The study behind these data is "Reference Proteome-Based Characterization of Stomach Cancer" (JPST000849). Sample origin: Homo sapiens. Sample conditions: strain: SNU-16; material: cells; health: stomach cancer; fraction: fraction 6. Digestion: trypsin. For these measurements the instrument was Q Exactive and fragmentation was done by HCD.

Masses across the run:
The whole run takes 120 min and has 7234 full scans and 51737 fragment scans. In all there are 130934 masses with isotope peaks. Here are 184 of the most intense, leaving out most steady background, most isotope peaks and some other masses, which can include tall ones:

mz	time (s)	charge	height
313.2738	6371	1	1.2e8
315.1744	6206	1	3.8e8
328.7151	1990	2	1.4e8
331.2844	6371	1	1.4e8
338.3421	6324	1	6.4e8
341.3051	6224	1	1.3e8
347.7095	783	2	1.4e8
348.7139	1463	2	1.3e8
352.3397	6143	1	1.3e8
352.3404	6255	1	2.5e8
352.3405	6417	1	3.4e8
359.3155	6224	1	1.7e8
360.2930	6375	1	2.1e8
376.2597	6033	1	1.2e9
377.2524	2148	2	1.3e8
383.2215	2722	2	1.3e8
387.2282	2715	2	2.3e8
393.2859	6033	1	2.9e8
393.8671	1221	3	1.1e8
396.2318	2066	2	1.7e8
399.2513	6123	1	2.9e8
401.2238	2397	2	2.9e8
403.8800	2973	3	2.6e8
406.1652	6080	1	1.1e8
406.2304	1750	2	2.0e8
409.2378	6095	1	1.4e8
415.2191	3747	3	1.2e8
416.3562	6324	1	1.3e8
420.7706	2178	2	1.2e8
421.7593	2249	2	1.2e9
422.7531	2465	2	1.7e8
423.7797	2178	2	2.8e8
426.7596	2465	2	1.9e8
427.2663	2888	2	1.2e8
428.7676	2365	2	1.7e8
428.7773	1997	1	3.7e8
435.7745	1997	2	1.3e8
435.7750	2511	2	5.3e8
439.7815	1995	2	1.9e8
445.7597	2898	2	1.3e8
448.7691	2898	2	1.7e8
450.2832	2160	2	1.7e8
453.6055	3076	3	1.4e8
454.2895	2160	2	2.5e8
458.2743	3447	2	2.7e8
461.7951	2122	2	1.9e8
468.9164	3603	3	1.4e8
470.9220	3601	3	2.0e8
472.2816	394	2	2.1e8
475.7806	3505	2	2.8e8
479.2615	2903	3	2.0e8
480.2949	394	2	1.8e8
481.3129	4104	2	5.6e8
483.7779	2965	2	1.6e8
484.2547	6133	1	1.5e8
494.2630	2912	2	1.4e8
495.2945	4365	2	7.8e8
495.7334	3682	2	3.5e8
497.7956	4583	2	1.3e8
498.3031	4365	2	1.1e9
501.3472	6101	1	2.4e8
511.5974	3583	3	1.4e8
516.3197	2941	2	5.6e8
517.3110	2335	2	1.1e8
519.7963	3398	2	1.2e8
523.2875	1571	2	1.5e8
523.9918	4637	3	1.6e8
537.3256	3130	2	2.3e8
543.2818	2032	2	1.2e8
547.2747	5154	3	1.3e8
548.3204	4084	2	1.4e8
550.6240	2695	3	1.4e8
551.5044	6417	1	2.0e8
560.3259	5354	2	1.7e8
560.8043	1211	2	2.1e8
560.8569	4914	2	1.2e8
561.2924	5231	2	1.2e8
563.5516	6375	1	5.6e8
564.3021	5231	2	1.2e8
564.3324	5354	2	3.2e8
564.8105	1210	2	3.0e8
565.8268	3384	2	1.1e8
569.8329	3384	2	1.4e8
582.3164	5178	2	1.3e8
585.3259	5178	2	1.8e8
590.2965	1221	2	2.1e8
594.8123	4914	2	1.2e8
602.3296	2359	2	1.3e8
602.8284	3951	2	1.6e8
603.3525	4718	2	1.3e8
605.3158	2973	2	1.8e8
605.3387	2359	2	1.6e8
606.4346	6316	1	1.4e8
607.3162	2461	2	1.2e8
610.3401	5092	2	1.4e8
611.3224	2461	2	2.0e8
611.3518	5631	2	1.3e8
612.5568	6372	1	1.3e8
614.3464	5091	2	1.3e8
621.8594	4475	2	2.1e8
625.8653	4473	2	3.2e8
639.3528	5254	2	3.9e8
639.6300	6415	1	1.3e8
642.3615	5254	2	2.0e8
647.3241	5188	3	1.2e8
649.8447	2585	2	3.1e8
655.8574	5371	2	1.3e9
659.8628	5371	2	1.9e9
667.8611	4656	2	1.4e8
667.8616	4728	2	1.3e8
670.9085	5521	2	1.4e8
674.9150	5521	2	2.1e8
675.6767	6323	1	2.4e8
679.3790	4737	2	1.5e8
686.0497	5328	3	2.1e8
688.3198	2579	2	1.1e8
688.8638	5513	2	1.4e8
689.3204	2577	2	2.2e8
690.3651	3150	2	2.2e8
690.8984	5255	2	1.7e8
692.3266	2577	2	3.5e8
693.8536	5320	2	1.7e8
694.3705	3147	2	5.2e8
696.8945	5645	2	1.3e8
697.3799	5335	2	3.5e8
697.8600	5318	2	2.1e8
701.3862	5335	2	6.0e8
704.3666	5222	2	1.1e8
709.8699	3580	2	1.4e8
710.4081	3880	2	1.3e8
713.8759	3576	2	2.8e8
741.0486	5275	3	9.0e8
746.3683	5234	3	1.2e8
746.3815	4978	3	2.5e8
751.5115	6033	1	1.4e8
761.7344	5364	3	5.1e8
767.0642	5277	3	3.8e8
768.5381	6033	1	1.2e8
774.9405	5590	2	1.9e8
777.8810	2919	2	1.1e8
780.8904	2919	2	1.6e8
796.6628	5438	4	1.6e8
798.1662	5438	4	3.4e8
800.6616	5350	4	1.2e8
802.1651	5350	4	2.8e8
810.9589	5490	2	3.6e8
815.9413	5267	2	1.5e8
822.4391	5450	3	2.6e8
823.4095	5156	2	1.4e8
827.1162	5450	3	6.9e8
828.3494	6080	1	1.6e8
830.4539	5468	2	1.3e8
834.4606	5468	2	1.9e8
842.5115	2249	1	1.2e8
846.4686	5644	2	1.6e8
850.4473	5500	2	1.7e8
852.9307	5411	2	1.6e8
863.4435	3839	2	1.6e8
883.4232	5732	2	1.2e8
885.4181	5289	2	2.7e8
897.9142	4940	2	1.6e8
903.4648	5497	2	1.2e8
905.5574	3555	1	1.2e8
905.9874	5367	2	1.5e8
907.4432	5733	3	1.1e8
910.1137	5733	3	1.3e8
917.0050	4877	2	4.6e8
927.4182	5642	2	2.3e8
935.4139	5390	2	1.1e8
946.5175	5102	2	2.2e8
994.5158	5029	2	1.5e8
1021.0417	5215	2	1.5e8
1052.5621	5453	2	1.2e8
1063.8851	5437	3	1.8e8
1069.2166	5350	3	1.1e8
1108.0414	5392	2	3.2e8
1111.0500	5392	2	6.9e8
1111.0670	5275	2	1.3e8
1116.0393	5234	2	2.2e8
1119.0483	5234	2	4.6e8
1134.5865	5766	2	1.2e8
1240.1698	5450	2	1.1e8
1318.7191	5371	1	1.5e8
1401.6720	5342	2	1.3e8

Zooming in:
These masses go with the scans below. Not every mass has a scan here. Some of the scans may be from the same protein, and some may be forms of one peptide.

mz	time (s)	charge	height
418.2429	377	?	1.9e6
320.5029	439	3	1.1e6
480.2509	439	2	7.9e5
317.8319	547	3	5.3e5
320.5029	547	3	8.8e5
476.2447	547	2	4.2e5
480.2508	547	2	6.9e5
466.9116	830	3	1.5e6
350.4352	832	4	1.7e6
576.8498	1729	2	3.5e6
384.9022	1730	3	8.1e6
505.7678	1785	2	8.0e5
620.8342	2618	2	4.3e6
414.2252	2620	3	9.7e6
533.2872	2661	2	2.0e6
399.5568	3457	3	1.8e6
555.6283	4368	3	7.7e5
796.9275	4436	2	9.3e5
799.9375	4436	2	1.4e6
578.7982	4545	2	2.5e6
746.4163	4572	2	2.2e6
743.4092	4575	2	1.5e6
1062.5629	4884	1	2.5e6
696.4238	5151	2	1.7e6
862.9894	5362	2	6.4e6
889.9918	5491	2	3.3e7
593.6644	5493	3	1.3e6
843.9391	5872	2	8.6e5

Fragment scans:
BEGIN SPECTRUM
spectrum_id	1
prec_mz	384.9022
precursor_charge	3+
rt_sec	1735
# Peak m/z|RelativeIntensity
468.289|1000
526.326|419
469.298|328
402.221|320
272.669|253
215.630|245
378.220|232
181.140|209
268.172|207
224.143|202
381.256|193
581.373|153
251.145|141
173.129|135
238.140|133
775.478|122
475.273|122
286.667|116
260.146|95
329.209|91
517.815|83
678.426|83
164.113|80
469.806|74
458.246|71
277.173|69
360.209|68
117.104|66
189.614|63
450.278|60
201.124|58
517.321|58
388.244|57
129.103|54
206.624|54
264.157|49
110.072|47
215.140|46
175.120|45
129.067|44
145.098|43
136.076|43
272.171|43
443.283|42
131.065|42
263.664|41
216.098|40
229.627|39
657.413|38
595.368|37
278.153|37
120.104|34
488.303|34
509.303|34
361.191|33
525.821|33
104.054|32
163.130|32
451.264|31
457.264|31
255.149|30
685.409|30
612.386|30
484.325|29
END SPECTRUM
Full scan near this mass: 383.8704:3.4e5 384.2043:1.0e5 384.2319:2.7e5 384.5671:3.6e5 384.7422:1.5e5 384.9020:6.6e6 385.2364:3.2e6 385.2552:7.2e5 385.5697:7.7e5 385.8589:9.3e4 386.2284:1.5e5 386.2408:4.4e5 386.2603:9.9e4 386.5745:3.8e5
Peak identities: 163.130 y(1)-H2O | 164.113 y(1)-NH3 | 173.129 int. LS-CO | 181.140 y(1) | 189.614 b(3)++ | 201.124 int. LS | 216.098 b(2) | 229.627 b(4)-NH3++ | 238.140 b(4)++ | 251.145 y(2)-NH3 | 268.172 y(2) | 277.173 int. NR(+6) | 278.153 b(5)-NH3++ | 286.667 b(5)++ | 360.209 b(3)-H2O | 361.191 b(3)-NH3 | 378.220 b(3) | 381.256 y(3) | 388.244 y(7)++ | 450.278 y(4)-H2O | 451.264 y(4)-NH3 | 457.264 b(4)-H2O | 458.246 b(4)-NH3 | 468.289 y(4) | 475.273 b(4) | 517.321 y(9)-H2O++ | 517.815 y(9)-NH3++ | 526.326 y(9)++ | 581.373 y(5) | 657.413 a(6) | 678.426 y(6) | 685.409 b(6) | 775.478 y(7)
Sequence: TNR(+6)PPLSLSR(+6)
Chance of being right: 0.99
From: Large ribosomal subunit protein eL18 (RPL18, Q07020)

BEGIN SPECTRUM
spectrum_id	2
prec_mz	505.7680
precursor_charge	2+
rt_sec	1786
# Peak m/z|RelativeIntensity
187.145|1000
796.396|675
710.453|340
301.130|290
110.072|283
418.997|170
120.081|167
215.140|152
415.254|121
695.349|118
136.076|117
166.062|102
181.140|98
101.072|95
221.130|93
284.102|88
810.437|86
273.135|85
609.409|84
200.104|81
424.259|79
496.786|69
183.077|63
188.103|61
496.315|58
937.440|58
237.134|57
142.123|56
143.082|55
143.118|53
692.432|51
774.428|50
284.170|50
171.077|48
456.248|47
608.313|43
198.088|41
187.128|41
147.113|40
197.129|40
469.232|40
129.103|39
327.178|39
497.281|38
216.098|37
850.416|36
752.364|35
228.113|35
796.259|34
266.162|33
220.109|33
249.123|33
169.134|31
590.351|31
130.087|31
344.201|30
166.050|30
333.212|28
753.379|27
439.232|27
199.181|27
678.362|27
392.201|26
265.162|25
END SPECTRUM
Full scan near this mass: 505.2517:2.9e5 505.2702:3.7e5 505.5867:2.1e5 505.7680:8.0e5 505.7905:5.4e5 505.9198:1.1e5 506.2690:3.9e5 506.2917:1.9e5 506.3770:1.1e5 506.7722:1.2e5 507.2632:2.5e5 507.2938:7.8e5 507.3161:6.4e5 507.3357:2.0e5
Peak identities: 136.076 imm(Y) | 181.140 y(1) | 187.145 a(2) | 197.129 b(2)-H2O | 215.140 b(2) | 327.178 y(2)-NH3 | 344.201 y(2) | 608.313 y(4) | 695.349 y(5) | 796.396 y(6)
Sequence: TITSTYYR(+6)
Chance of being right: 0.99
From: Ras-related protein Rab-35 (RAB35, Q15286)

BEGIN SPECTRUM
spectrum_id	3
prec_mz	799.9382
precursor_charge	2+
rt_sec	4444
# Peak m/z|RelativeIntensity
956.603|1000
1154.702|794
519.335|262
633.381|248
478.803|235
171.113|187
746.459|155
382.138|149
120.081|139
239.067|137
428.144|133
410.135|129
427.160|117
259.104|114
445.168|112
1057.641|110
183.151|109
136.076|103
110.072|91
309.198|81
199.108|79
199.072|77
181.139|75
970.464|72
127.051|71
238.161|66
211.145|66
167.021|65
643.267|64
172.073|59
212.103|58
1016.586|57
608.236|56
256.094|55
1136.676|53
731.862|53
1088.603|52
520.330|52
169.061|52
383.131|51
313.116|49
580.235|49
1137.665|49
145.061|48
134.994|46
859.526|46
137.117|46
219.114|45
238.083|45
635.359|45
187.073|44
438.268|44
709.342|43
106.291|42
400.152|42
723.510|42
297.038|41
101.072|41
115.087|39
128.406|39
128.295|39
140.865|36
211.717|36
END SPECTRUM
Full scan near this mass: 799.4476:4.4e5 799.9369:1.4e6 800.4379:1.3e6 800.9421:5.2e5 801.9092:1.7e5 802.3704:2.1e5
Peak identities: 127.051 int. GS-H2O | 145.061 int. GS | 169.061 b(2)-H2O | 171.113 int. PT-CO | 172.073 int. GN | 181.139 y(1) | 183.151 int. PL-CO | 187.073 b(2) | 199.108 int. PT | 211.145 int. PL | 212.103 int. NP | 238.161 y(2) | 256.094 b(3)-H2O | 259.104 int. SGN | 309.198 y(3) | 313.116 b(4)-H2O | 427.160 b(5)-H2O | 428.144 b(5)-NH3 | 438.268 int. PLIN | 445.168 b(5) | 478.803 y(9)++ | 519.335 y(5) | 520.330 y(10)-H2O++ | 633.381 y(6) | 643.267 b(7) | 746.459 y(7) | 956.603 y(9) | 1057.641 y(10) | 1136.676 y(11)-H2O | 1137.665 y(11)-NH3 | 1154.702 y(11)
Sequence: EGSGNPTPLINPLAGR(+6)
Chance of being right: 0.99
From: CCR4-NOT transcription complex subunit 2 (CNOT2, Q9NZN8)

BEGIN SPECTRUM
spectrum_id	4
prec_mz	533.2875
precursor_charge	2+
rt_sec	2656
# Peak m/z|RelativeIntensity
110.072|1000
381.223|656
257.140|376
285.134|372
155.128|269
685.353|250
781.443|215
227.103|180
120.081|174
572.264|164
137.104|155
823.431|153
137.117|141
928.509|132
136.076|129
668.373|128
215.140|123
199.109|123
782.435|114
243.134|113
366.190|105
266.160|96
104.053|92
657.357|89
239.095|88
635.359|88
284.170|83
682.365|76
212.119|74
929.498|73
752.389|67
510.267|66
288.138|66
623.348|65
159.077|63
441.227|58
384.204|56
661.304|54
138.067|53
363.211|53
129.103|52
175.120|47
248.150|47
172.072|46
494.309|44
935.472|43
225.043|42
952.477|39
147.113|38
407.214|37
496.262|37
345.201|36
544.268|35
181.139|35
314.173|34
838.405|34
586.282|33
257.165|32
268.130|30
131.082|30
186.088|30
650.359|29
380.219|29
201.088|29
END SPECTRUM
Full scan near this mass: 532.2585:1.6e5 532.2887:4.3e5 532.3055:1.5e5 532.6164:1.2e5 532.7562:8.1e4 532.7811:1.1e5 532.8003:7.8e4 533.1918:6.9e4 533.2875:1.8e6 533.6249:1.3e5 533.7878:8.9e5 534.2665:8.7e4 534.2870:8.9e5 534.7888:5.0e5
Peak identities: 104.053 imm(M) | 110.072 imm(H) | 120.081 imm(F) | 137.117 y(1)-H2O | 155.128 y(1) | 199.109 int. PE-CO | 227.103 int. PE | 257.140 a(2) | 266.160 y(2)-H2O | 284.170 y(2) | 285.134 b(2) | 288.138 int. VGM | 363.211 y(3)-H2O | 366.190 b(3)-H2O | 381.223 y(3) | 384.204 b(3) | 441.227 b(4) | 494.309 y(4) | 544.268 a(5) | 572.264 b(5) | 657.357 a(6) | 682.365 y(6) | 685.353 b(6) | 781.443 y(7) | 928.509 y(8)
Sequence: HFVGMLPEK(+8)
Chance of being right: 0.99
From: Destrin (DSTN, P60981)

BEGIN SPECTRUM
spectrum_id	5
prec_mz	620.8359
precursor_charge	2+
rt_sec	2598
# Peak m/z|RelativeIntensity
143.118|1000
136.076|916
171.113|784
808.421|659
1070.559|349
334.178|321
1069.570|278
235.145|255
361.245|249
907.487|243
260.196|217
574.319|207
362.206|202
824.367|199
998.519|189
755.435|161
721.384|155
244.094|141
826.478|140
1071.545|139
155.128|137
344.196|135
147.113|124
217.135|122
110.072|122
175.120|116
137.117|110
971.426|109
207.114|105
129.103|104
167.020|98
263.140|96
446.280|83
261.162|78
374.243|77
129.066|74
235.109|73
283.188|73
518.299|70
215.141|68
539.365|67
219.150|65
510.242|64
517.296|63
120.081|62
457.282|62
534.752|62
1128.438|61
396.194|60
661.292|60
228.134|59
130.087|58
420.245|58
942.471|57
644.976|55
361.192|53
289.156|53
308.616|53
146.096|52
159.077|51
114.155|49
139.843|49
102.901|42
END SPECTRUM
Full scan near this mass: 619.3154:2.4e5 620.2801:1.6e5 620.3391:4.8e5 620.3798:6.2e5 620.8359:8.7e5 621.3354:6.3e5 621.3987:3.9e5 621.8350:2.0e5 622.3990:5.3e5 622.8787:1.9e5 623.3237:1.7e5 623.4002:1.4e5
Peak identities: 110.072 imm(H) | 120.081 imm(F) | 129.066 int. AG | 136.076 imm(Y) | 137.117 y(1)-H2O | 143.118 a(2) | 155.128 y(1) | 171.113 b(2) | 207.114 int. AY-CO | 235.109 int. AY | 235.145 int. YV-CO | 263.140 int. YV | 283.188 y(3) | 334.178 b(3) | 361.192 y(7)++ | 396.194 y(8)-NH3++ | 420.245 y(4) | 517.296 y(5) | 574.319 y(6) | 721.384 y(7) | 808.421 y(8) | 907.487 y(9) | 1070.559 y(10)
Sequence: VAYVSFGPHAGK(+8)
Chance of being right: 0.99
From: Large ribosomal subunit protein eL14 (RPL14, P50914)

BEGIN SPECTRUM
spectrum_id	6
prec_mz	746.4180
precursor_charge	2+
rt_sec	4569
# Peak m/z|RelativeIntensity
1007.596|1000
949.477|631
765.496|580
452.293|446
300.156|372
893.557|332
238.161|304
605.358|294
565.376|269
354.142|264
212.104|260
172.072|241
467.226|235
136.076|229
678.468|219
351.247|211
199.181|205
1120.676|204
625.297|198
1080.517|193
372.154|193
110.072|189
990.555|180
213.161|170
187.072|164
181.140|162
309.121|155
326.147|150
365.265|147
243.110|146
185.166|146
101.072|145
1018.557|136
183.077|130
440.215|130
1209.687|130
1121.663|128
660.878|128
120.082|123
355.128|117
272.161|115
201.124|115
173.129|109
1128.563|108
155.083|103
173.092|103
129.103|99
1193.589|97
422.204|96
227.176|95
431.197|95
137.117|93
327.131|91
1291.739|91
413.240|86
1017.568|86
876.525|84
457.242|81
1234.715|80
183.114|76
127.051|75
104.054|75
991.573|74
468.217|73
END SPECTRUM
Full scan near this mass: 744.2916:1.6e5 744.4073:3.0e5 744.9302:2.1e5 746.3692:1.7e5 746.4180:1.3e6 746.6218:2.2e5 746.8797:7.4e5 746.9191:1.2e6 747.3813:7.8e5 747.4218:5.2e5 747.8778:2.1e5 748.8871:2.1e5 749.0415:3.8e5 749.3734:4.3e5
Peak identities: 101.072 imm(Q) | 172.072 int. GN | 173.092 a(2) | 173.129 int. SL-CO | 181.140 y(1) | 183.077 b(2)-H2O | 183.114 int. SL-H2O | 199.181 int. LL-CO | 201.124 int. SL | 227.176 int. LL | 238.161 y(2) | 243.110 int. NQ | 272.161 int. TLG | 351.247 y(3) | 354.142 b(4)-H2O | 355.128 b(4)-NH3 | 372.154 b(4) | 452.293 y(4) | 467.226 b(5)-H2O | 468.217 b(5)-NH3 | 565.376 y(5) | 678.468 y(6) | 765.496 y(7) | 876.525 y(8)-NH3 | 893.557 y(8) | 990.555 y(9)-NH3 | 1007.596 y(9) | 1120.676 y(10) | 1234.715 y(11) | 1291.739 y(12)
Sequence: EAGNINQSLLTLGR(+6)
Chance of being right: 0.99
From: Kinesin-like protein KIF11 (KIF11, P52732)

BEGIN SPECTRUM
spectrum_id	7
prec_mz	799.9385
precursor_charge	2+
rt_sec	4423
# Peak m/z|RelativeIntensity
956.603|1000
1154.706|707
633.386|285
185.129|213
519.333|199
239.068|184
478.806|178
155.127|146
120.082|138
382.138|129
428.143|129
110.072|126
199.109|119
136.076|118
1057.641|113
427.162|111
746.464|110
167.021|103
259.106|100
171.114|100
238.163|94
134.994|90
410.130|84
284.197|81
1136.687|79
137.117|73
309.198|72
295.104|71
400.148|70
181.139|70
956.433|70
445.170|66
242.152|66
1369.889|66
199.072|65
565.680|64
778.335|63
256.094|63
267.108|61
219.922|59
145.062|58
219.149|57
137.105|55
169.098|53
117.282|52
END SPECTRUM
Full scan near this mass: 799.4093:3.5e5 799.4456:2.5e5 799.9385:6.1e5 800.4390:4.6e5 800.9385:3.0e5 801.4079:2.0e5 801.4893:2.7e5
Same precursor as scan 3 and at about the same time. Recurring here: that scan's y(3), y(5), y(6), y(7), y(9), y(9)++, y(10) and y(11).
Peak identities: 145.062 int. GS | 171.114 int. PT-CO | 181.139 y(1) | 185.129 int. LA | 199.109 int. PT | 238.163 y(2) | 242.152 int. LAG | 256.094 b(3)-H2O | 259.106 int. SGN | 309.198 y(3) | 427.162 b(5)-H2O | 428.143 b(5)-NH3 | 445.170 b(5) | 478.806 y(9)++ | 519.333 y(5) | 633.386 y(6) | 746.464 y(7) | 956.603 y(9) | 1057.641 y(10) | 1136.687 y(11)-H2O | 1154.706 y(11)
Sequence: EGSGNPTPLINPLAGR(+6)
Chance of being right: 0.99
From: CCR4-NOT transcription complex subunit 2 (CNOT2, Q9NZN8)

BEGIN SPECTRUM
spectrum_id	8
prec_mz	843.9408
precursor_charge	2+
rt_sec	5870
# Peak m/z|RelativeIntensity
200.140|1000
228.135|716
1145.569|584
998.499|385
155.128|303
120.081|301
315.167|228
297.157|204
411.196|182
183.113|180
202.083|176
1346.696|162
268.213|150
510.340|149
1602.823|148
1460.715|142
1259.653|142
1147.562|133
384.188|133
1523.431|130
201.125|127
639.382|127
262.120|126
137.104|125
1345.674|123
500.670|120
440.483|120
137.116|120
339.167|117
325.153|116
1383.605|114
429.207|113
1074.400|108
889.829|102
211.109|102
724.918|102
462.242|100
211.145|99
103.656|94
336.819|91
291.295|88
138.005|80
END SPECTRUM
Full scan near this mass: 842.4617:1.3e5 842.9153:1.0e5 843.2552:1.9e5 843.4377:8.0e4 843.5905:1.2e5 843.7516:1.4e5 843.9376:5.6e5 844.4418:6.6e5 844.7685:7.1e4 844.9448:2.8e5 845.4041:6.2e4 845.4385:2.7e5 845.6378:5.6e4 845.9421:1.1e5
Peak identities: 120.081 imm(F) | 137.116 y(1)-H2O | 155.128 y(1) | 183.113 int. SL-H2O | 200.140 a(2) | 201.125 int. SL | 202.083 int. NS | 211.109 b(2)-NH3 | 228.135 b(2) | 262.120 int. FN | 268.213 y(2) | 297.157 int. LNS-H2O | 315.167 int. LNS | 325.153 b(3)-NH3 | 411.196 b(4)-H2O | 429.207 b(4) | 510.340 y(4) | 639.382 y(5) | 998.499 y(8) | 1145.569 y(9) | 1345.674 y(11)
Sequence: NLNSLFNNMEELIK(+8)
Chance of being right: 0.99
From: Kinesin-like protein KIF11 (KIF11, P52732)

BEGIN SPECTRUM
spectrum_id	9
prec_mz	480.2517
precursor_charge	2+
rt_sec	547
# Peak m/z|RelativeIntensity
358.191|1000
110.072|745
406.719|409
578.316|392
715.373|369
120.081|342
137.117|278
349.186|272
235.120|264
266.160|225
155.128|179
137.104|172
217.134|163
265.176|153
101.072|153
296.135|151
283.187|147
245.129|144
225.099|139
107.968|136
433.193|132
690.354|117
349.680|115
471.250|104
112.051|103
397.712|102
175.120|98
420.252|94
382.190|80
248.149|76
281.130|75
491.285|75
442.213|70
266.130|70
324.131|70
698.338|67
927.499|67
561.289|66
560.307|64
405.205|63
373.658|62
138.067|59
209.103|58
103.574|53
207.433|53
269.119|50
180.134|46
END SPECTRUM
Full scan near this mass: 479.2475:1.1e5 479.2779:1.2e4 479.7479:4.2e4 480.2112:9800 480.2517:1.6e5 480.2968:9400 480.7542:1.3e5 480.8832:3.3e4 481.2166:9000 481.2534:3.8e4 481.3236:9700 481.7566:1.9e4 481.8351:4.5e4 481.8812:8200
Peak identities: 101.072 imm(Q) | 110.072 imm(H) | 120.081 imm(F) | 137.117 y(1)-H2O | 155.128 y(1) | 209.103 int. AH | 217.134 a(2) | 225.099 int. HS | 235.120 int. PH | 245.129 b(2) | 265.176 y(2)-H2O | 266.160 y(2)-NH3 | 283.187 y(2) | 296.135 int. HSA | 349.186 y(6)-H2O++ | 349.680 y(6)-NH3++ | 358.191 y(6)++ | 382.190 b(3) | 397.712 y(7)-H2O++ | 406.719 y(7)++ | 420.252 y(3) | 471.250 p-H2O++ | 491.285 y(4) | 560.307 y(5)-H2O | 561.289 y(5)-NH3 | 578.316 y(5) | 698.338 y(6)-NH3 | 715.373 y(6)
Sequence: FPHSAHQK(+8)
Chance of being right: 0.99
From: Large ribosomal subunit protein eL14 (RPL14, P50914)

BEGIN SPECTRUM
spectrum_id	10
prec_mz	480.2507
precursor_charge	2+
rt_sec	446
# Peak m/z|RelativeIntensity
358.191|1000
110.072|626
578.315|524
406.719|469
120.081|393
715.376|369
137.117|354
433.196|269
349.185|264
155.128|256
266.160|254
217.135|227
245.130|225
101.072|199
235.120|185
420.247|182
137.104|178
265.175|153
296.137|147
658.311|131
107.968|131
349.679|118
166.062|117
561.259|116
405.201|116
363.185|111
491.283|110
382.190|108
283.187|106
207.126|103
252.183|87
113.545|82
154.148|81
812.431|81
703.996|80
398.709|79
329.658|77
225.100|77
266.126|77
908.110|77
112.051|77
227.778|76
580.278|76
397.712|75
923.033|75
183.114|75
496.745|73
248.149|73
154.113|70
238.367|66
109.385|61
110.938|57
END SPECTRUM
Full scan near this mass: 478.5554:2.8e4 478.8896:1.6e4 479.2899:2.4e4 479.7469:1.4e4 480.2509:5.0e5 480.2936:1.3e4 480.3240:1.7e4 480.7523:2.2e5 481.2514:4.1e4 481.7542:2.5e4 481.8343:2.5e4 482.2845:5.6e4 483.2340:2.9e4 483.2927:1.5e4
The same precursor as scan 9, but 2 min earlier. Shared peaks include scan 9's y(1), y(2), y(3), y(4), y(5), y(6), y(6)++ and y(7)++.
Peak identities: 101.072 imm(Q) | 110.072 imm(H) | 120.081 imm(F) | 137.117 y(1)-H2O | 155.128 y(1) | 207.126 int. PH-CO | 217.135 a(2) | 225.100 int. HS | 235.120 int. PH | 245.130 b(2) | 265.175 y(2)-H2O | 266.126 int. HQ | 266.160 y(2)-NH3 | 283.187 y(2) | 296.137 int. HSA | 349.185 y(6)-H2O++ | 349.679 y(6)-NH3++ | 358.191 y(6)++ | 382.190 b(3) | 397.712 y(7)-H2O++ | 406.719 y(7)++ | 420.247 y(3) | 433.196 int. HSAH | 491.283 y(4) | 578.315 y(5) | 658.311 int. PHSAHQ | 715.376 y(6) | 812.431 y(7)
Sequence: FPHSAHQK(+8)
Chance of being right: 0.99
From: Large ribosomal subunit protein eL14 (RPL14, P50914)

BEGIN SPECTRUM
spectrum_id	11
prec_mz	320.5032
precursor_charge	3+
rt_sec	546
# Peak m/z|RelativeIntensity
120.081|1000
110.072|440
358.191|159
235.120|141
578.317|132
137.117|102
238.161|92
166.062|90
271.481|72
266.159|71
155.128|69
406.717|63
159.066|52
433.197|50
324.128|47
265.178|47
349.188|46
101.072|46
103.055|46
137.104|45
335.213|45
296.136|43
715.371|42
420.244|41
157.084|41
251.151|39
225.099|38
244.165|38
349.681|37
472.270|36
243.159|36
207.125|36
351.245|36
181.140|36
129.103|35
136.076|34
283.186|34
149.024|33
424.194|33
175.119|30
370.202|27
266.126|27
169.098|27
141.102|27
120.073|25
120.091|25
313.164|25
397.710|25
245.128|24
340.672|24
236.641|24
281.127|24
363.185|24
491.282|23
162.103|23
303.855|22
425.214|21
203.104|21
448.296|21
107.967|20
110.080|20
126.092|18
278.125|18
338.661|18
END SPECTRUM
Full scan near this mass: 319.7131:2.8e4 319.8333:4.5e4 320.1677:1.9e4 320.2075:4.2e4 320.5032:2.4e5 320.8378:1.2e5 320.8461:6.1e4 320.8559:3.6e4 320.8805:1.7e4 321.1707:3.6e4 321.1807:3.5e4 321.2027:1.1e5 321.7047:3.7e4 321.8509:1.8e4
Same neutral mass as scan 10, at another charge, but 2 min later. Shared peaks include that scan's y(1), y(2), y(3), y(4), y(5), y(6), y(6)++ and y(7)++.
Peak identities: 101.072 imm(Q) | 110.072 imm(H) | 120.081 imm(F) | 137.117 y(1)-H2O | 155.128 y(1) | 207.125 int. PH-CO | 225.099 int. HS | 235.120 int. PH | 245.128 b(2) | 265.178 y(2)-H2O | 266.126 int. HQ | 266.159 y(2)-NH3 | 271.481 y(7)+++ | 278.125 int. HSA-H2O | 283.186 y(2) | 296.136 int. HSA | 349.188 y(6)-H2O++ | 349.681 y(6)-NH3++ | 358.191 y(6)++ | 397.710 y(7)-H2O++ | 406.717 y(7)++ | 420.244 y(3) | 424.194 int. SAHQ | 433.197 int. HSAH | 491.282 y(4) | 578.317 y(5) | 715.371 y(6)
Sequence: FPHSAHQK(+8)
Chance of being right: 0.99
From: Large ribosomal subunit protein eL14 (RPL14, P50914)

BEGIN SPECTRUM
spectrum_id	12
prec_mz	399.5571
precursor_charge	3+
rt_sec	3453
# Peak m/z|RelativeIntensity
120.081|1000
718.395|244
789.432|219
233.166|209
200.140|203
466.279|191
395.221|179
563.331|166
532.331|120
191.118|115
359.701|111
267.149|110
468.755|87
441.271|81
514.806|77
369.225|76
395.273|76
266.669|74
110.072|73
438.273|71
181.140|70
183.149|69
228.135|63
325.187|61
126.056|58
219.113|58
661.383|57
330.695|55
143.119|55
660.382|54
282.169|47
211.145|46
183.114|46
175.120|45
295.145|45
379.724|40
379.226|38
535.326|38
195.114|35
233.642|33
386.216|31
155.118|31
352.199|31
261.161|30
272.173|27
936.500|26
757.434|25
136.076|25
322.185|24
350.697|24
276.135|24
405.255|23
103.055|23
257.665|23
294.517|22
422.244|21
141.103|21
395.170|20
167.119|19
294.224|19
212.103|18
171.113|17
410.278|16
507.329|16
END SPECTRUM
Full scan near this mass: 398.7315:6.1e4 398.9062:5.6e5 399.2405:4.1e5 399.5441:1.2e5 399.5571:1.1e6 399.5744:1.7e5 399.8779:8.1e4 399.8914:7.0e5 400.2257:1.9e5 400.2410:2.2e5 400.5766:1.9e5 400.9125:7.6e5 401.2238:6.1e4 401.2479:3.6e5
Peak identities: 110.072 imm(H) | 120.081 imm(F) | 181.140 y(1) | 191.118 int. FA-CO | 219.113 int. FA | 233.166 a(2) | 257.665 y(4)-H2O++ | 261.161 b(2) | 266.669 y(4)++ | 267.149 int. FF-CO | 276.135 int. FAG | 294.224 y(2) | 295.145 int. FF | 322.185 y(5)-H2O++ | 350.697 y(6)-H2O++ | 352.199 int. HTI | 359.701 y(6)++ | 386.216 y(7)-H2O++ | 395.170 int. AGEH | 395.221 y(7)++ | 395.273 y(3) | 468.755 y(8)++ | 532.331 y(4) | 718.395 y(6) | 789.432 y(7) | 936.500 y(8)
Sequence: LFFAGEHTIR(+6)
Chance of being right: 0.99
From: Lysine-specific histone demethylase 1A (KDM1A, O60341)

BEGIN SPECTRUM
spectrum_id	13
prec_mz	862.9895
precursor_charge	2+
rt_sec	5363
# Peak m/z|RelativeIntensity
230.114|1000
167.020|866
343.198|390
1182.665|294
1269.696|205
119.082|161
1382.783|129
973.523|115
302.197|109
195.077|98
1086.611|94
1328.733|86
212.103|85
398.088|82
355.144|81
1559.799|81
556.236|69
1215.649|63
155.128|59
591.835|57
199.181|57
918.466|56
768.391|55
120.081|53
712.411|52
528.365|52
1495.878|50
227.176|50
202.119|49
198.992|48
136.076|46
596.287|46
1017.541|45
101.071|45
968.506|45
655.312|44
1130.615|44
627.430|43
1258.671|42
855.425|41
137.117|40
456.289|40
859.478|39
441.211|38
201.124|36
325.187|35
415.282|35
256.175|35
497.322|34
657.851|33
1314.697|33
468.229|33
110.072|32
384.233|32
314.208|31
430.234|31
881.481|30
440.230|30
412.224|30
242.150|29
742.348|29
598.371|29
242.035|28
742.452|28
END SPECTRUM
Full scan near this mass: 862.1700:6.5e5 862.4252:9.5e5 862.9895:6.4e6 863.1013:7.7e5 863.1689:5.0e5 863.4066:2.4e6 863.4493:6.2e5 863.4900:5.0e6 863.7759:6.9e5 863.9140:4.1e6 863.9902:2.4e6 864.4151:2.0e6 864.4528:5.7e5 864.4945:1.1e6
Peak identities: 101.071 imm(Q) | 120.081 imm(F) | 137.117 y(1)-H2O | 155.128 y(1) | 199.181 int. IL-CO | 201.124 int. LS | 202.119 a(2) | 212.103 b(2)-H2O | 227.176 int. IL | 230.114 b(2) | 242.150 int. QI | 302.197 y(2) | 314.208 int. ILS | 325.187 b(3)-H2O | 343.198 b(3) | 412.224 int. LSPN | 415.282 y(3) | 441.211 int. PNTQ | 528.365 y(4) | 556.236 int. PNTQD | 591.835 y(10)++ | 627.430 y(5) | 1182.665 y(10) | 1269.696 y(11) | 1382.783 y(12) | 1495.878 y(13)
Sequence: TQILSPNTQDVLIFK(+8)
Chance of being right: 0.99
From: N-acetylgalactosamine kinase (GALK2, Q01415)

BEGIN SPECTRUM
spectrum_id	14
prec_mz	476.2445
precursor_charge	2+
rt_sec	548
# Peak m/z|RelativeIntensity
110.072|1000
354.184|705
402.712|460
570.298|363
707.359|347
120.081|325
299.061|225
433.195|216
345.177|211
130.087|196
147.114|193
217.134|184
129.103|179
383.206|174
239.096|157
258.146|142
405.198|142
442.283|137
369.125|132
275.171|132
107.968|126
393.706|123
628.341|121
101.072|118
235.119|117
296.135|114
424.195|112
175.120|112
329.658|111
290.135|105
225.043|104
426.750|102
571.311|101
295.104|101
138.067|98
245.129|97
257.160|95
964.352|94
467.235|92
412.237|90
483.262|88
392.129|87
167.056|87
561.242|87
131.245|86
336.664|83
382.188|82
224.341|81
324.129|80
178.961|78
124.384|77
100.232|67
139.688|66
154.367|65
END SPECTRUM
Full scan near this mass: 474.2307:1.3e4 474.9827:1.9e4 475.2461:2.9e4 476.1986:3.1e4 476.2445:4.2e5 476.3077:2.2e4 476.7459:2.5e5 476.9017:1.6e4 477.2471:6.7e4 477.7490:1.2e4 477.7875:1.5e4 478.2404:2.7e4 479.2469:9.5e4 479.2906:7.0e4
Against scan 10, the neutral mass is about 8.01 Da lighter. Recurring here: scan 10's b(2) and b(3). Moved by the same mass: that scan's y(1) to 147.114, y(2) to 275.171, y(3) to 412.237, y(4) to 483.262, y(5) to 570.298.
Peak identities: 101.072 imm(Q) | 110.072 imm(H) | 120.081 imm(F) | 129.103 y(1)-H2O | 130.087 y(1)-NH3 | 147.114 y(1) | 217.134 a(2) | 235.119 int. PH | 245.129 b(2) | 257.160 y(2)-H2O | 258.146 y(2)-NH3 | 275.171 y(2) | 296.135 int. HSA | 345.177 y(6)-H2O++ | 354.184 y(6)++ | 382.188 b(3) | 393.706 y(7)-H2O++ | 402.712 y(7)++ | 412.237 y(3) | 424.195 int. SAHQ | 433.195 int. HSAH | 467.235 p-H2O++ | 483.262 y(4) | 570.298 y(5) | 707.359 y(6)
Sequence: FPHSAHQK
Chance of being right: 0.99
From: Large ribosomal subunit protein eL14 (RPL14, P50914)

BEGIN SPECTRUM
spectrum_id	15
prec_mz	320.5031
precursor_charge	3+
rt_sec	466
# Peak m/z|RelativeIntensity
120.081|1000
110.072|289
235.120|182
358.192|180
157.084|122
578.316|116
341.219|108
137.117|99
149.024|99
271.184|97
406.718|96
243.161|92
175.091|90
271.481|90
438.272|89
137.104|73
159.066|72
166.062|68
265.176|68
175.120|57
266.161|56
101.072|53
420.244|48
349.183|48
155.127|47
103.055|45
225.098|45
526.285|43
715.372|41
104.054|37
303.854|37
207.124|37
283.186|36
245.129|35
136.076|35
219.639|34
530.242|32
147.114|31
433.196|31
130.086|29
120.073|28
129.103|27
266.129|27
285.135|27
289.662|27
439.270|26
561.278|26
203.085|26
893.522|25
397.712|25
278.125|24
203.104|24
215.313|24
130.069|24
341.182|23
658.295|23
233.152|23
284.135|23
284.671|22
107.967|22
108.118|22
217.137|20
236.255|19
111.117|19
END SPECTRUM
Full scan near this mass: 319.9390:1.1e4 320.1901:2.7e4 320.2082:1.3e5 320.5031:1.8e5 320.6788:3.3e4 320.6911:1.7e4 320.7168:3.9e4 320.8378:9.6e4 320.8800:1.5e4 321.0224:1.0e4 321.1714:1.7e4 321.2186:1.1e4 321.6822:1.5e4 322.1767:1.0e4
Same precursor as scan 11. Shared peaks include scan 11's y(1), y(2), y(3), y(5), y(6), y(6)++, y(7)++ and y(7)+++.
Peak identities: 101.072 imm(Q) | 110.072 imm(H) | 120.081 imm(F) | 137.117 y(1)-H2O | 155.127 y(1) | 207.124 int. PH-CO | 217.137 a(2) | 225.098 int. HS | 235.120 int. PH | 245.129 b(2) | 265.176 y(2)-H2O | 266.161 y(2)-NH3 | 271.481 y(7)+++ | 283.186 y(2) | 289.662 y(5)++ | 349.183 y(6)-H2O++ | 358.192 y(6)++ | 397.712 y(7)-H2O++ | 406.718 y(7)++ | 420.244 y(3) | 433.196 int. HSAH | 578.316 y(5) | 715.372 y(6)
Sequence: FPHSAHQK(+8)
Chance of being right: 0.99
From: Large ribosomal subunit protein eL14 (RPL14, P50914)

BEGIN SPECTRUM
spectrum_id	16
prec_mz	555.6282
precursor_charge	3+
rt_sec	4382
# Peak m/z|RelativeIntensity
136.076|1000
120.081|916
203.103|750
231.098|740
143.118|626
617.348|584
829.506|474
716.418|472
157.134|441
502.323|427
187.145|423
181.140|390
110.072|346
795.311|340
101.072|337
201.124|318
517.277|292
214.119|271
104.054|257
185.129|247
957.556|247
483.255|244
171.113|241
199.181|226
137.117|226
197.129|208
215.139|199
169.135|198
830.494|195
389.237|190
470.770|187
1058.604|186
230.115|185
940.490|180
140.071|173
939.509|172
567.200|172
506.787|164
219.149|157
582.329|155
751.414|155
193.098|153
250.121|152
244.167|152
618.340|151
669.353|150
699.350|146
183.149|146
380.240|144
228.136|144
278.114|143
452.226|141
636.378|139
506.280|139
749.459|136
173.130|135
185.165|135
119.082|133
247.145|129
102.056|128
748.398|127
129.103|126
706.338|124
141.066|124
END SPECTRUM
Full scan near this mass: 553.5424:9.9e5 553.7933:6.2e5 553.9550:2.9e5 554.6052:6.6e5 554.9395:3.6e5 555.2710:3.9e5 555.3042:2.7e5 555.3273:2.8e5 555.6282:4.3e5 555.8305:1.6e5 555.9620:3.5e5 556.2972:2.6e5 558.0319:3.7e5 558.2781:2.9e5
Peak identities: 101.072 imm(Q) | 102.056 imm(E) | 110.072 imm(H) | 136.076 imm(Y) | 181.140 y(1) | 203.103 a(2) | 231.098 b(2) | 389.237 y(3) | 470.770 y(8)-NH3++ | 502.323 y(4) | 617.348 y(5) | 716.418 y(6) | 829.506 y(7) | 957.556 y(8) | 1058.604 y(9)
Sequence: TEVNYTQLVDLHAR(+6)
Chance of being right: 0.99
From: Phospholipid hydroperoxide glutathione peroxidase GPX4 (GPX4, P36969)

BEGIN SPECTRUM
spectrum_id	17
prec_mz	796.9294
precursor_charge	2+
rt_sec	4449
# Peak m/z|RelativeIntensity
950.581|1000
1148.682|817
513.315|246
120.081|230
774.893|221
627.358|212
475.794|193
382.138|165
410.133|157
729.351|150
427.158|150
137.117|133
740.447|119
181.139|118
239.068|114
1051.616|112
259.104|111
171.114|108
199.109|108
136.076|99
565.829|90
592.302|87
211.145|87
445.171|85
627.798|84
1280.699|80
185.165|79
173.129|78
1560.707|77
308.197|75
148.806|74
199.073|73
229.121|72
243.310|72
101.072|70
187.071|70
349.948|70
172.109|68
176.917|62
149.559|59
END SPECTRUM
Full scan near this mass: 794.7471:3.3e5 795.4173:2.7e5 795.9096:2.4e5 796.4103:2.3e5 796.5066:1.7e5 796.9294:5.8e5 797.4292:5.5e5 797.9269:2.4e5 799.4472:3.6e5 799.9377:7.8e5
Against scan 3, this peptide measures about 6.02 Da lighter. Recurring here: scan 3's b(2) and b(5). Moved by the same mass, divided by the ion's charge: scan 3's y(5) to 513.315, y(6) to 627.358, y(7) to 740.447, y(9) to 950.581, y(9)++ to 475.794.
Peak identities: 171.114 int. PT-CO | 187.071 b(2) | 199.109 int. PT | 211.145 int. PL | 259.104 int. SGN | 427.158 b(5)-H2O | 445.171 b(5) | 475.794 y(9)++ | 513.315 y(5) | 627.358 y(6) | 740.447 y(7) | 950.581 y(9) | 1051.616 y(10) | 1148.682 y(11)
Sequence: EGSGNPTPLINPLAGR
Chance of being right: 0.90
From: CCR4-NOT transcription complex subunit 2 (CNOT2, Q9NZN8)

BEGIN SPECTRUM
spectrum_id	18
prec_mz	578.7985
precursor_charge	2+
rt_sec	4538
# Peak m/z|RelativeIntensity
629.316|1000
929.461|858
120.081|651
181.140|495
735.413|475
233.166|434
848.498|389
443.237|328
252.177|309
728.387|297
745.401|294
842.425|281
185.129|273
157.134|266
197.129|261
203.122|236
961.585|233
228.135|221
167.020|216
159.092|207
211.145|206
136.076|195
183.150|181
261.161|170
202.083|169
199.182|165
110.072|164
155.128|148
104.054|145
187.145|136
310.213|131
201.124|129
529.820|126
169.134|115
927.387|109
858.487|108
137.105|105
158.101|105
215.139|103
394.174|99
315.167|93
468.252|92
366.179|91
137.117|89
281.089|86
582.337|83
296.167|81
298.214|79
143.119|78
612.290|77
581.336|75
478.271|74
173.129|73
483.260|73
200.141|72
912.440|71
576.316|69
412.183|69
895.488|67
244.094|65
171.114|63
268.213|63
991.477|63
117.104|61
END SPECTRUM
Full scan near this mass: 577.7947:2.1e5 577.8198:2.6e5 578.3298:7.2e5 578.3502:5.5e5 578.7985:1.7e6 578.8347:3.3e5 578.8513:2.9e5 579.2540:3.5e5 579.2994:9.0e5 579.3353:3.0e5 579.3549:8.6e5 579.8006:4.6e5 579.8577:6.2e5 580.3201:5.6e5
Peak identities: 120.081 imm(F) | 159.092 imm(W) | 181.140 y(1) | 200.141 a(3) | 228.135 b(3) | 296.167 y(2) | 315.167 b(4) | 412.183 b(5)-NH3 | 443.237 y(3) | 612.290 y(4)-NH3 | 629.316 y(4) | 728.387 y(5) | 842.425 y(6) | 912.440 y(7)-NH3 | 929.461 y(7)
Sequence: GGISNVWFDR(+6)
Chance of being right: 0.99
From: Lysophospholipase-like protein 1 (LYPLAL1, Q5VWZ2)

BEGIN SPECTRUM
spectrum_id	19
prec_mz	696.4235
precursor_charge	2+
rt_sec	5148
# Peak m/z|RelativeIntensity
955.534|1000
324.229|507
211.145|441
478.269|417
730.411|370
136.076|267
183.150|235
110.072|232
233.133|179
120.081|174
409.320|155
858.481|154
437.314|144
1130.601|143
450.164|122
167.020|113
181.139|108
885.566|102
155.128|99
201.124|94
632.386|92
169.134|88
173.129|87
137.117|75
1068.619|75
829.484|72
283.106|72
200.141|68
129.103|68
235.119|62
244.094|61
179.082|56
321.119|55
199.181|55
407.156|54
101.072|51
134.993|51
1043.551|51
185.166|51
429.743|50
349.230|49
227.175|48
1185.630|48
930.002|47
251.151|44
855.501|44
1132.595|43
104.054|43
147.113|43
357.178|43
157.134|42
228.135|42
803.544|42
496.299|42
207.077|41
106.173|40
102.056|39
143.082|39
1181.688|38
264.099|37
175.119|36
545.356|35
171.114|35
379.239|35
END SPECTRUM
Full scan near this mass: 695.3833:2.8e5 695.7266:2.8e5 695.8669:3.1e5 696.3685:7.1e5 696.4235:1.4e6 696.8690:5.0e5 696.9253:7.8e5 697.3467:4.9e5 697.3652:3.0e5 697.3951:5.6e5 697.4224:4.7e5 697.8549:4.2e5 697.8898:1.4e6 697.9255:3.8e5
Peak identities: 102.056 imm(E) | 181.139 y(1) | 183.150 a(2) | 199.181 int. LL-CO | 211.145 b(2) | 227.175 int. LL | 324.229 b(3) | 409.320 a(4) | 429.743 y(8)++ | 437.314 b(4) | 478.269 y(9)++ | 545.356 y(5) | 632.386 y(6) | 829.484 b(8)-H2O | 858.481 y(8) | 955.534 y(9) | 1068.619 y(10)
Sequence: LPLLPPESPGPLR(+6)
Chance of being right: 0.99
From: Protein scribble homolog (SCRIB, Q14160)

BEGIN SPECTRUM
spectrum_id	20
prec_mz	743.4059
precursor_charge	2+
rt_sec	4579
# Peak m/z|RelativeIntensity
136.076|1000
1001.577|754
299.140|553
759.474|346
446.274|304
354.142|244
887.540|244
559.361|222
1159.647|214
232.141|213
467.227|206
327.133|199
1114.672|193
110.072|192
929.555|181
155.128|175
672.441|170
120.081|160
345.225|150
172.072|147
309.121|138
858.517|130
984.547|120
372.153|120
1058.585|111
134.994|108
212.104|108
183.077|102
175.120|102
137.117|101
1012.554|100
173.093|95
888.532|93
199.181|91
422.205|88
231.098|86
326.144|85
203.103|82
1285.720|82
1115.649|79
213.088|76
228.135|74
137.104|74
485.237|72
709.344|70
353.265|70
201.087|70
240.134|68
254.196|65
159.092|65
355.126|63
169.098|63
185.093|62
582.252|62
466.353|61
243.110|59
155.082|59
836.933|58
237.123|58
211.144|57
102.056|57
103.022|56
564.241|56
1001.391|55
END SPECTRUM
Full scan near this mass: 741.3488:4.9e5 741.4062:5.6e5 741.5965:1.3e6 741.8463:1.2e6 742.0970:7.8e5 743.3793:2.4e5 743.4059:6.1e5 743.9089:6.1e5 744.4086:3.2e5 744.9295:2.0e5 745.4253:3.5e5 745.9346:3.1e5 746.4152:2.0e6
Compared with scan 6, the neutral mass is about 6.02 Da lighter. Shared peaks include scan 6's b(4). Shifted by that mass: that scan's y(1) to 175.120, y(2) to 232.141, y(3) to 345.225, y(4) to 446.274, y(5) to 559.361.
Peak identities: 102.056 a(1) | 172.072 int. GN | 173.093 a(2) | 175.120 y(1) | 183.077 b(2)-H2O | 201.087 b(2) | 228.135 int. NI | 232.141 y(2) | 243.110 int. NQ | 345.225 y(3) | 354.142 b(4)-H2O | 355.126 b(4)-NH3 | 372.153 b(4) | 446.274 y(4) | 467.227 b(5)-H2O | 485.237 b(5) | 559.361 y(5) | 582.252 b(6)-NH3 | 672.441 y(6) | 759.474 y(7) | 887.540 y(8) | 984.547 y(9)-NH3 | 1001.577 y(9) | 1114.672 y(10) | 1285.720 y(12)
Sequence: EAGNINQSLLTLGR
Chance of being right: 0.99
From: Kinesin-like protein KIF11 (KIF11, P52732)

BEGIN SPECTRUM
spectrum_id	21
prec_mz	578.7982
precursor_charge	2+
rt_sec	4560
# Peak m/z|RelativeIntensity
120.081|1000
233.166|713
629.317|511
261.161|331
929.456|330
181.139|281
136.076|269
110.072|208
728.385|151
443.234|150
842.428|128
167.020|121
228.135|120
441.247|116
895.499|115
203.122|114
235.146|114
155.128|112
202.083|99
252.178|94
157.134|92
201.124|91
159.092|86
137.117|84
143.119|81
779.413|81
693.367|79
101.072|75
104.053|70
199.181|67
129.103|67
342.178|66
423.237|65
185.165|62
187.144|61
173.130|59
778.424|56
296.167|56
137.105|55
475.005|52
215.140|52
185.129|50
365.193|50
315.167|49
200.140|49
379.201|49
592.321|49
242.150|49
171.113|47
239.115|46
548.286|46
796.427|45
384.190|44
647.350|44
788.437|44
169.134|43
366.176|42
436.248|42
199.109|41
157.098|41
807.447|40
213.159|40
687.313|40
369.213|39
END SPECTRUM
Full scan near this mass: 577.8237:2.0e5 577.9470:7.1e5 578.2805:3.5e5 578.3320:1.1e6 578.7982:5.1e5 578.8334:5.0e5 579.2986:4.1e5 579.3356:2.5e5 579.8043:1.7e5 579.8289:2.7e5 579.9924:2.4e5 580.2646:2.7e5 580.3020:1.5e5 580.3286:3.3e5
Same precursor as scan 18 and at about the same time. Recurring here: that scan's b(4), y(1), y(2), y(3), y(4), y(5), y(6) and y(7).
Peak identities: 120.081 imm(F) | 159.092 imm(W) | 181.139 y(1) | 200.140 a(3) | 228.135 b(3) | 296.167 y(2) | 315.167 b(4) | 443.234 y(3) | 629.317 y(4) | 728.385 y(5) | 842.428 y(6) | 929.456 y(7)
Sequence: GGISNVWFDR(+6)
Chance of being right: 0.99
From: Lysophospholipase-like protein 1 (LYPLAL1, Q5VWZ2)

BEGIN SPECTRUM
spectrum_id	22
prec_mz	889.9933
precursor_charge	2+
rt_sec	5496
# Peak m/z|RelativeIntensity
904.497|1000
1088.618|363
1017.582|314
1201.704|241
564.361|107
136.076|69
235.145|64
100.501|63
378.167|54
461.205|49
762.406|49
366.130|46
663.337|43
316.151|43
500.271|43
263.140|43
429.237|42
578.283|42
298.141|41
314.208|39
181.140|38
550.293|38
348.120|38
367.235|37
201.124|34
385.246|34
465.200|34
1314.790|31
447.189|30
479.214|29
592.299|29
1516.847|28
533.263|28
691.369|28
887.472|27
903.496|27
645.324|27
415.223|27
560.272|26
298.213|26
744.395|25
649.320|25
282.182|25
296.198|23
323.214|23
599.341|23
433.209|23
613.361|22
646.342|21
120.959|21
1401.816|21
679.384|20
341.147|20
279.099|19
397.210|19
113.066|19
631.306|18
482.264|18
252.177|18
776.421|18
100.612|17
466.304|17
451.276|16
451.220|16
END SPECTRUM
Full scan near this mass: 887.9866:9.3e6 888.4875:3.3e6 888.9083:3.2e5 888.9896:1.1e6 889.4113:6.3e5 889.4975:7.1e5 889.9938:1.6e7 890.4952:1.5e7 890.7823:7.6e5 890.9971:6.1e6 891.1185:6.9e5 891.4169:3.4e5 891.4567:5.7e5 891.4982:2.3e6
Peak identities: 136.076 imm(Y) | 181.140 y(1) | 201.124 int. SL | 235.145 a(2) | 252.177 y(2) | 263.140 b(2) | 279.099 int. YD | 282.182 int. ALP | 296.198 int. SLL-H2O | 298.141 int. DSL-H2O | 298.213 int. LLA | 314.208 int. SLL | 316.151 int. DSL | 323.214 y(3) | 341.147 int. PQD | 348.120 int. YDS-H2O | 366.130 int. YDS | 378.167 b(3) | 385.246 int. SLLA | 429.237 int. DSLL | 447.189 b(4)-H2O | 451.276 y(4) | 465.200 b(4) | 479.214 int. YDSL | 550.293 a(5) | 560.272 b(5)-H2O | 564.361 y(5) | 578.283 b(5) | 679.384 y(6) | 691.369 b(6) | 744.395 b(7)-H2O | 762.406 b(7) | 887.472 y(8)-NH3 | 904.497 y(8) | 1017.582 y(9) | 1088.618 y(10) | 1201.704 y(11) | 1314.790 y(12) | 1401.816 y(13) | 1516.847 y(14)
Sequence: VYDSLLALPQDLQAAR(+6)
Chance of being right: 0.99
From: Claudin-3 (CLDN3, O15551) (or a close relative)

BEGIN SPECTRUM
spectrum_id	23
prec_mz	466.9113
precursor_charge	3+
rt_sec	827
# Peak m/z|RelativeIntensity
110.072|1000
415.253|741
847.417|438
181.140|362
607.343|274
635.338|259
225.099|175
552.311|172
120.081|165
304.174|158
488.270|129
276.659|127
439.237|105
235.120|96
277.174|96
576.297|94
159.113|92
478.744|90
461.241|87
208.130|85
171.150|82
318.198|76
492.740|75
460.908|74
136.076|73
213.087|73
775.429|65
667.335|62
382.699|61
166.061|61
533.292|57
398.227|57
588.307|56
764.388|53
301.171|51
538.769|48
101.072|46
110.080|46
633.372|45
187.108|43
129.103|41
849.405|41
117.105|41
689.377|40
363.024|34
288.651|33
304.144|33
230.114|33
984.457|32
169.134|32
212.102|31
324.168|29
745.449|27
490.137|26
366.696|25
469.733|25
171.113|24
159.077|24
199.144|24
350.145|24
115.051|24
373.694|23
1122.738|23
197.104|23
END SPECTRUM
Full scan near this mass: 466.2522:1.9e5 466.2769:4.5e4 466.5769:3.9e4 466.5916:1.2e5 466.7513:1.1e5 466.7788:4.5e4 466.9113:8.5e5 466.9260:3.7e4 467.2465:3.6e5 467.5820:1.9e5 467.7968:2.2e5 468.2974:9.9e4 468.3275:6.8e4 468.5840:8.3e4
Peak identities: 110.072 imm(H) | 115.051 b(2) | 120.081 imm(F) | 181.140 y(1) | 208.130 y(3)++ | 212.102 int. PGG | 213.087 int. PD | 235.120 int. HP | 276.659 y(4)++ | 277.174 b(3) | 301.171 y(2)-NH3 | 318.198 y(2) | 350.145 int. PDH | 366.696 b(8)++ | 373.694 y(6)-H2O++ | 382.699 y(6)++ | 398.227 y(3)-NH3 | 415.253 y(3) | 460.908 p-H2O+++ | 461.241 p-NH3+++ | 488.270 b(6) | 492.740 b(10)++ | 552.311 y(4) | 607.343 a(7) | 635.338 b(7) | 667.335 y(5) | 764.388 y(6) | 847.417 b(9)
Sequence: GGR(+6)PGGFPDHPHR(+6)
Chance of being right: 0.99
From: Pirin (PIR, O00625)

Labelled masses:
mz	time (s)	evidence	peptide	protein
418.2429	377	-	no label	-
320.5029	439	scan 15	FPHSAHQK(+8)	RPL14
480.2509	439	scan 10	FPHSAHQK(+8)	RPL14
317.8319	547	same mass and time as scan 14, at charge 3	FPHSAHQK	RPL14
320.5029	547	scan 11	FPHSAHQK(+8)	RPL14
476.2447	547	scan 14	FPHSAHQK	RPL14
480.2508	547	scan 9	FPHSAHQK(+8)	RPL14
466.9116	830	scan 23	GGR(+6)PGGFPDHPHR(+6)	PIR
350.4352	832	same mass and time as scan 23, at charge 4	GGR(+6)PGGFPDHPHR(+6)	PIR
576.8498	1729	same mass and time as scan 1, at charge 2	TNR(+6)PPLSLSR(+6)	RPL18
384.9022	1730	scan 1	TNR(+6)PPLSLSR(+6)	RPL18
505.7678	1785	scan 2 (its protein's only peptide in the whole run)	TITSTYYR(+6)	RAB35 (rests on one peptide)
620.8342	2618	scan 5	VAYVSFGPHAGK(+8)	RPL14
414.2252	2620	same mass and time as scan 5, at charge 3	VAYVSFGPHAGK(+8)	RPL14
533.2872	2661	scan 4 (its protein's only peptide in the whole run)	HFVGMLPEK(+8)	DSTN (rests on one peptide)
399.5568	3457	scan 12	LFFAGEHTIR(+6)	KDM1A
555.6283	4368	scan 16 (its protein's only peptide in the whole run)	TEVNYTQLVDLHAR(+6)	GPX4 (rests on one peptide)
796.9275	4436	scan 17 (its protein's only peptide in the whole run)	EGSGNPTPLINPLAGR	CNOT2 (rests on one peptide)
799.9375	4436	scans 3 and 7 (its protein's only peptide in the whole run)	EGSGNPTPLINPLAGR(+6)	CNOT2 (rests on one peptide)
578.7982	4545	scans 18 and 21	GGISNVWFDR(+6)	LYPLAL1
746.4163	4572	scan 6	EAGNINQSLLTLGR(+6)	KIF11
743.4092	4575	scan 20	EAGNINQSLLTLGR	KIF11
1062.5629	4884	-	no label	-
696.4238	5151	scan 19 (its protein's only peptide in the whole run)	LPLLPPESPGPLR(+6)	SCRIB (rests on one peptide)
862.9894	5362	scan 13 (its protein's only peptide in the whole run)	TQILSPNTQDVLIFK(+8)	GALK2 (rests on one peptide)
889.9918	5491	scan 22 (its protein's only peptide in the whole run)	VYDSLLALPQDLQAAR(+6)	CLDN3 (or a close relative) (rests on one peptide)
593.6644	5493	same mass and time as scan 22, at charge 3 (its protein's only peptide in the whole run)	VYDSLLALPQDLQAAR(+6)	CLDN3 (or a close relative) (rests on one peptide)
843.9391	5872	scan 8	NLNSLFNNMEELIK(+8)	KIF11

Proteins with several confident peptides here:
- Scans 5, 9, 10, 11, 14 and 15: 2 peptides of Large ribosomal subunit protein eL14 (RPL14, P50914). These scans cover residues 12-23 and 64-71 of its 215 residues.
- Scans 6, 8 and 20: 2 peptides of Kinesin-like protein KIF11 (KIF11, P52732). These scans cover residues 284-297 and 537-550 of its 1056 residues.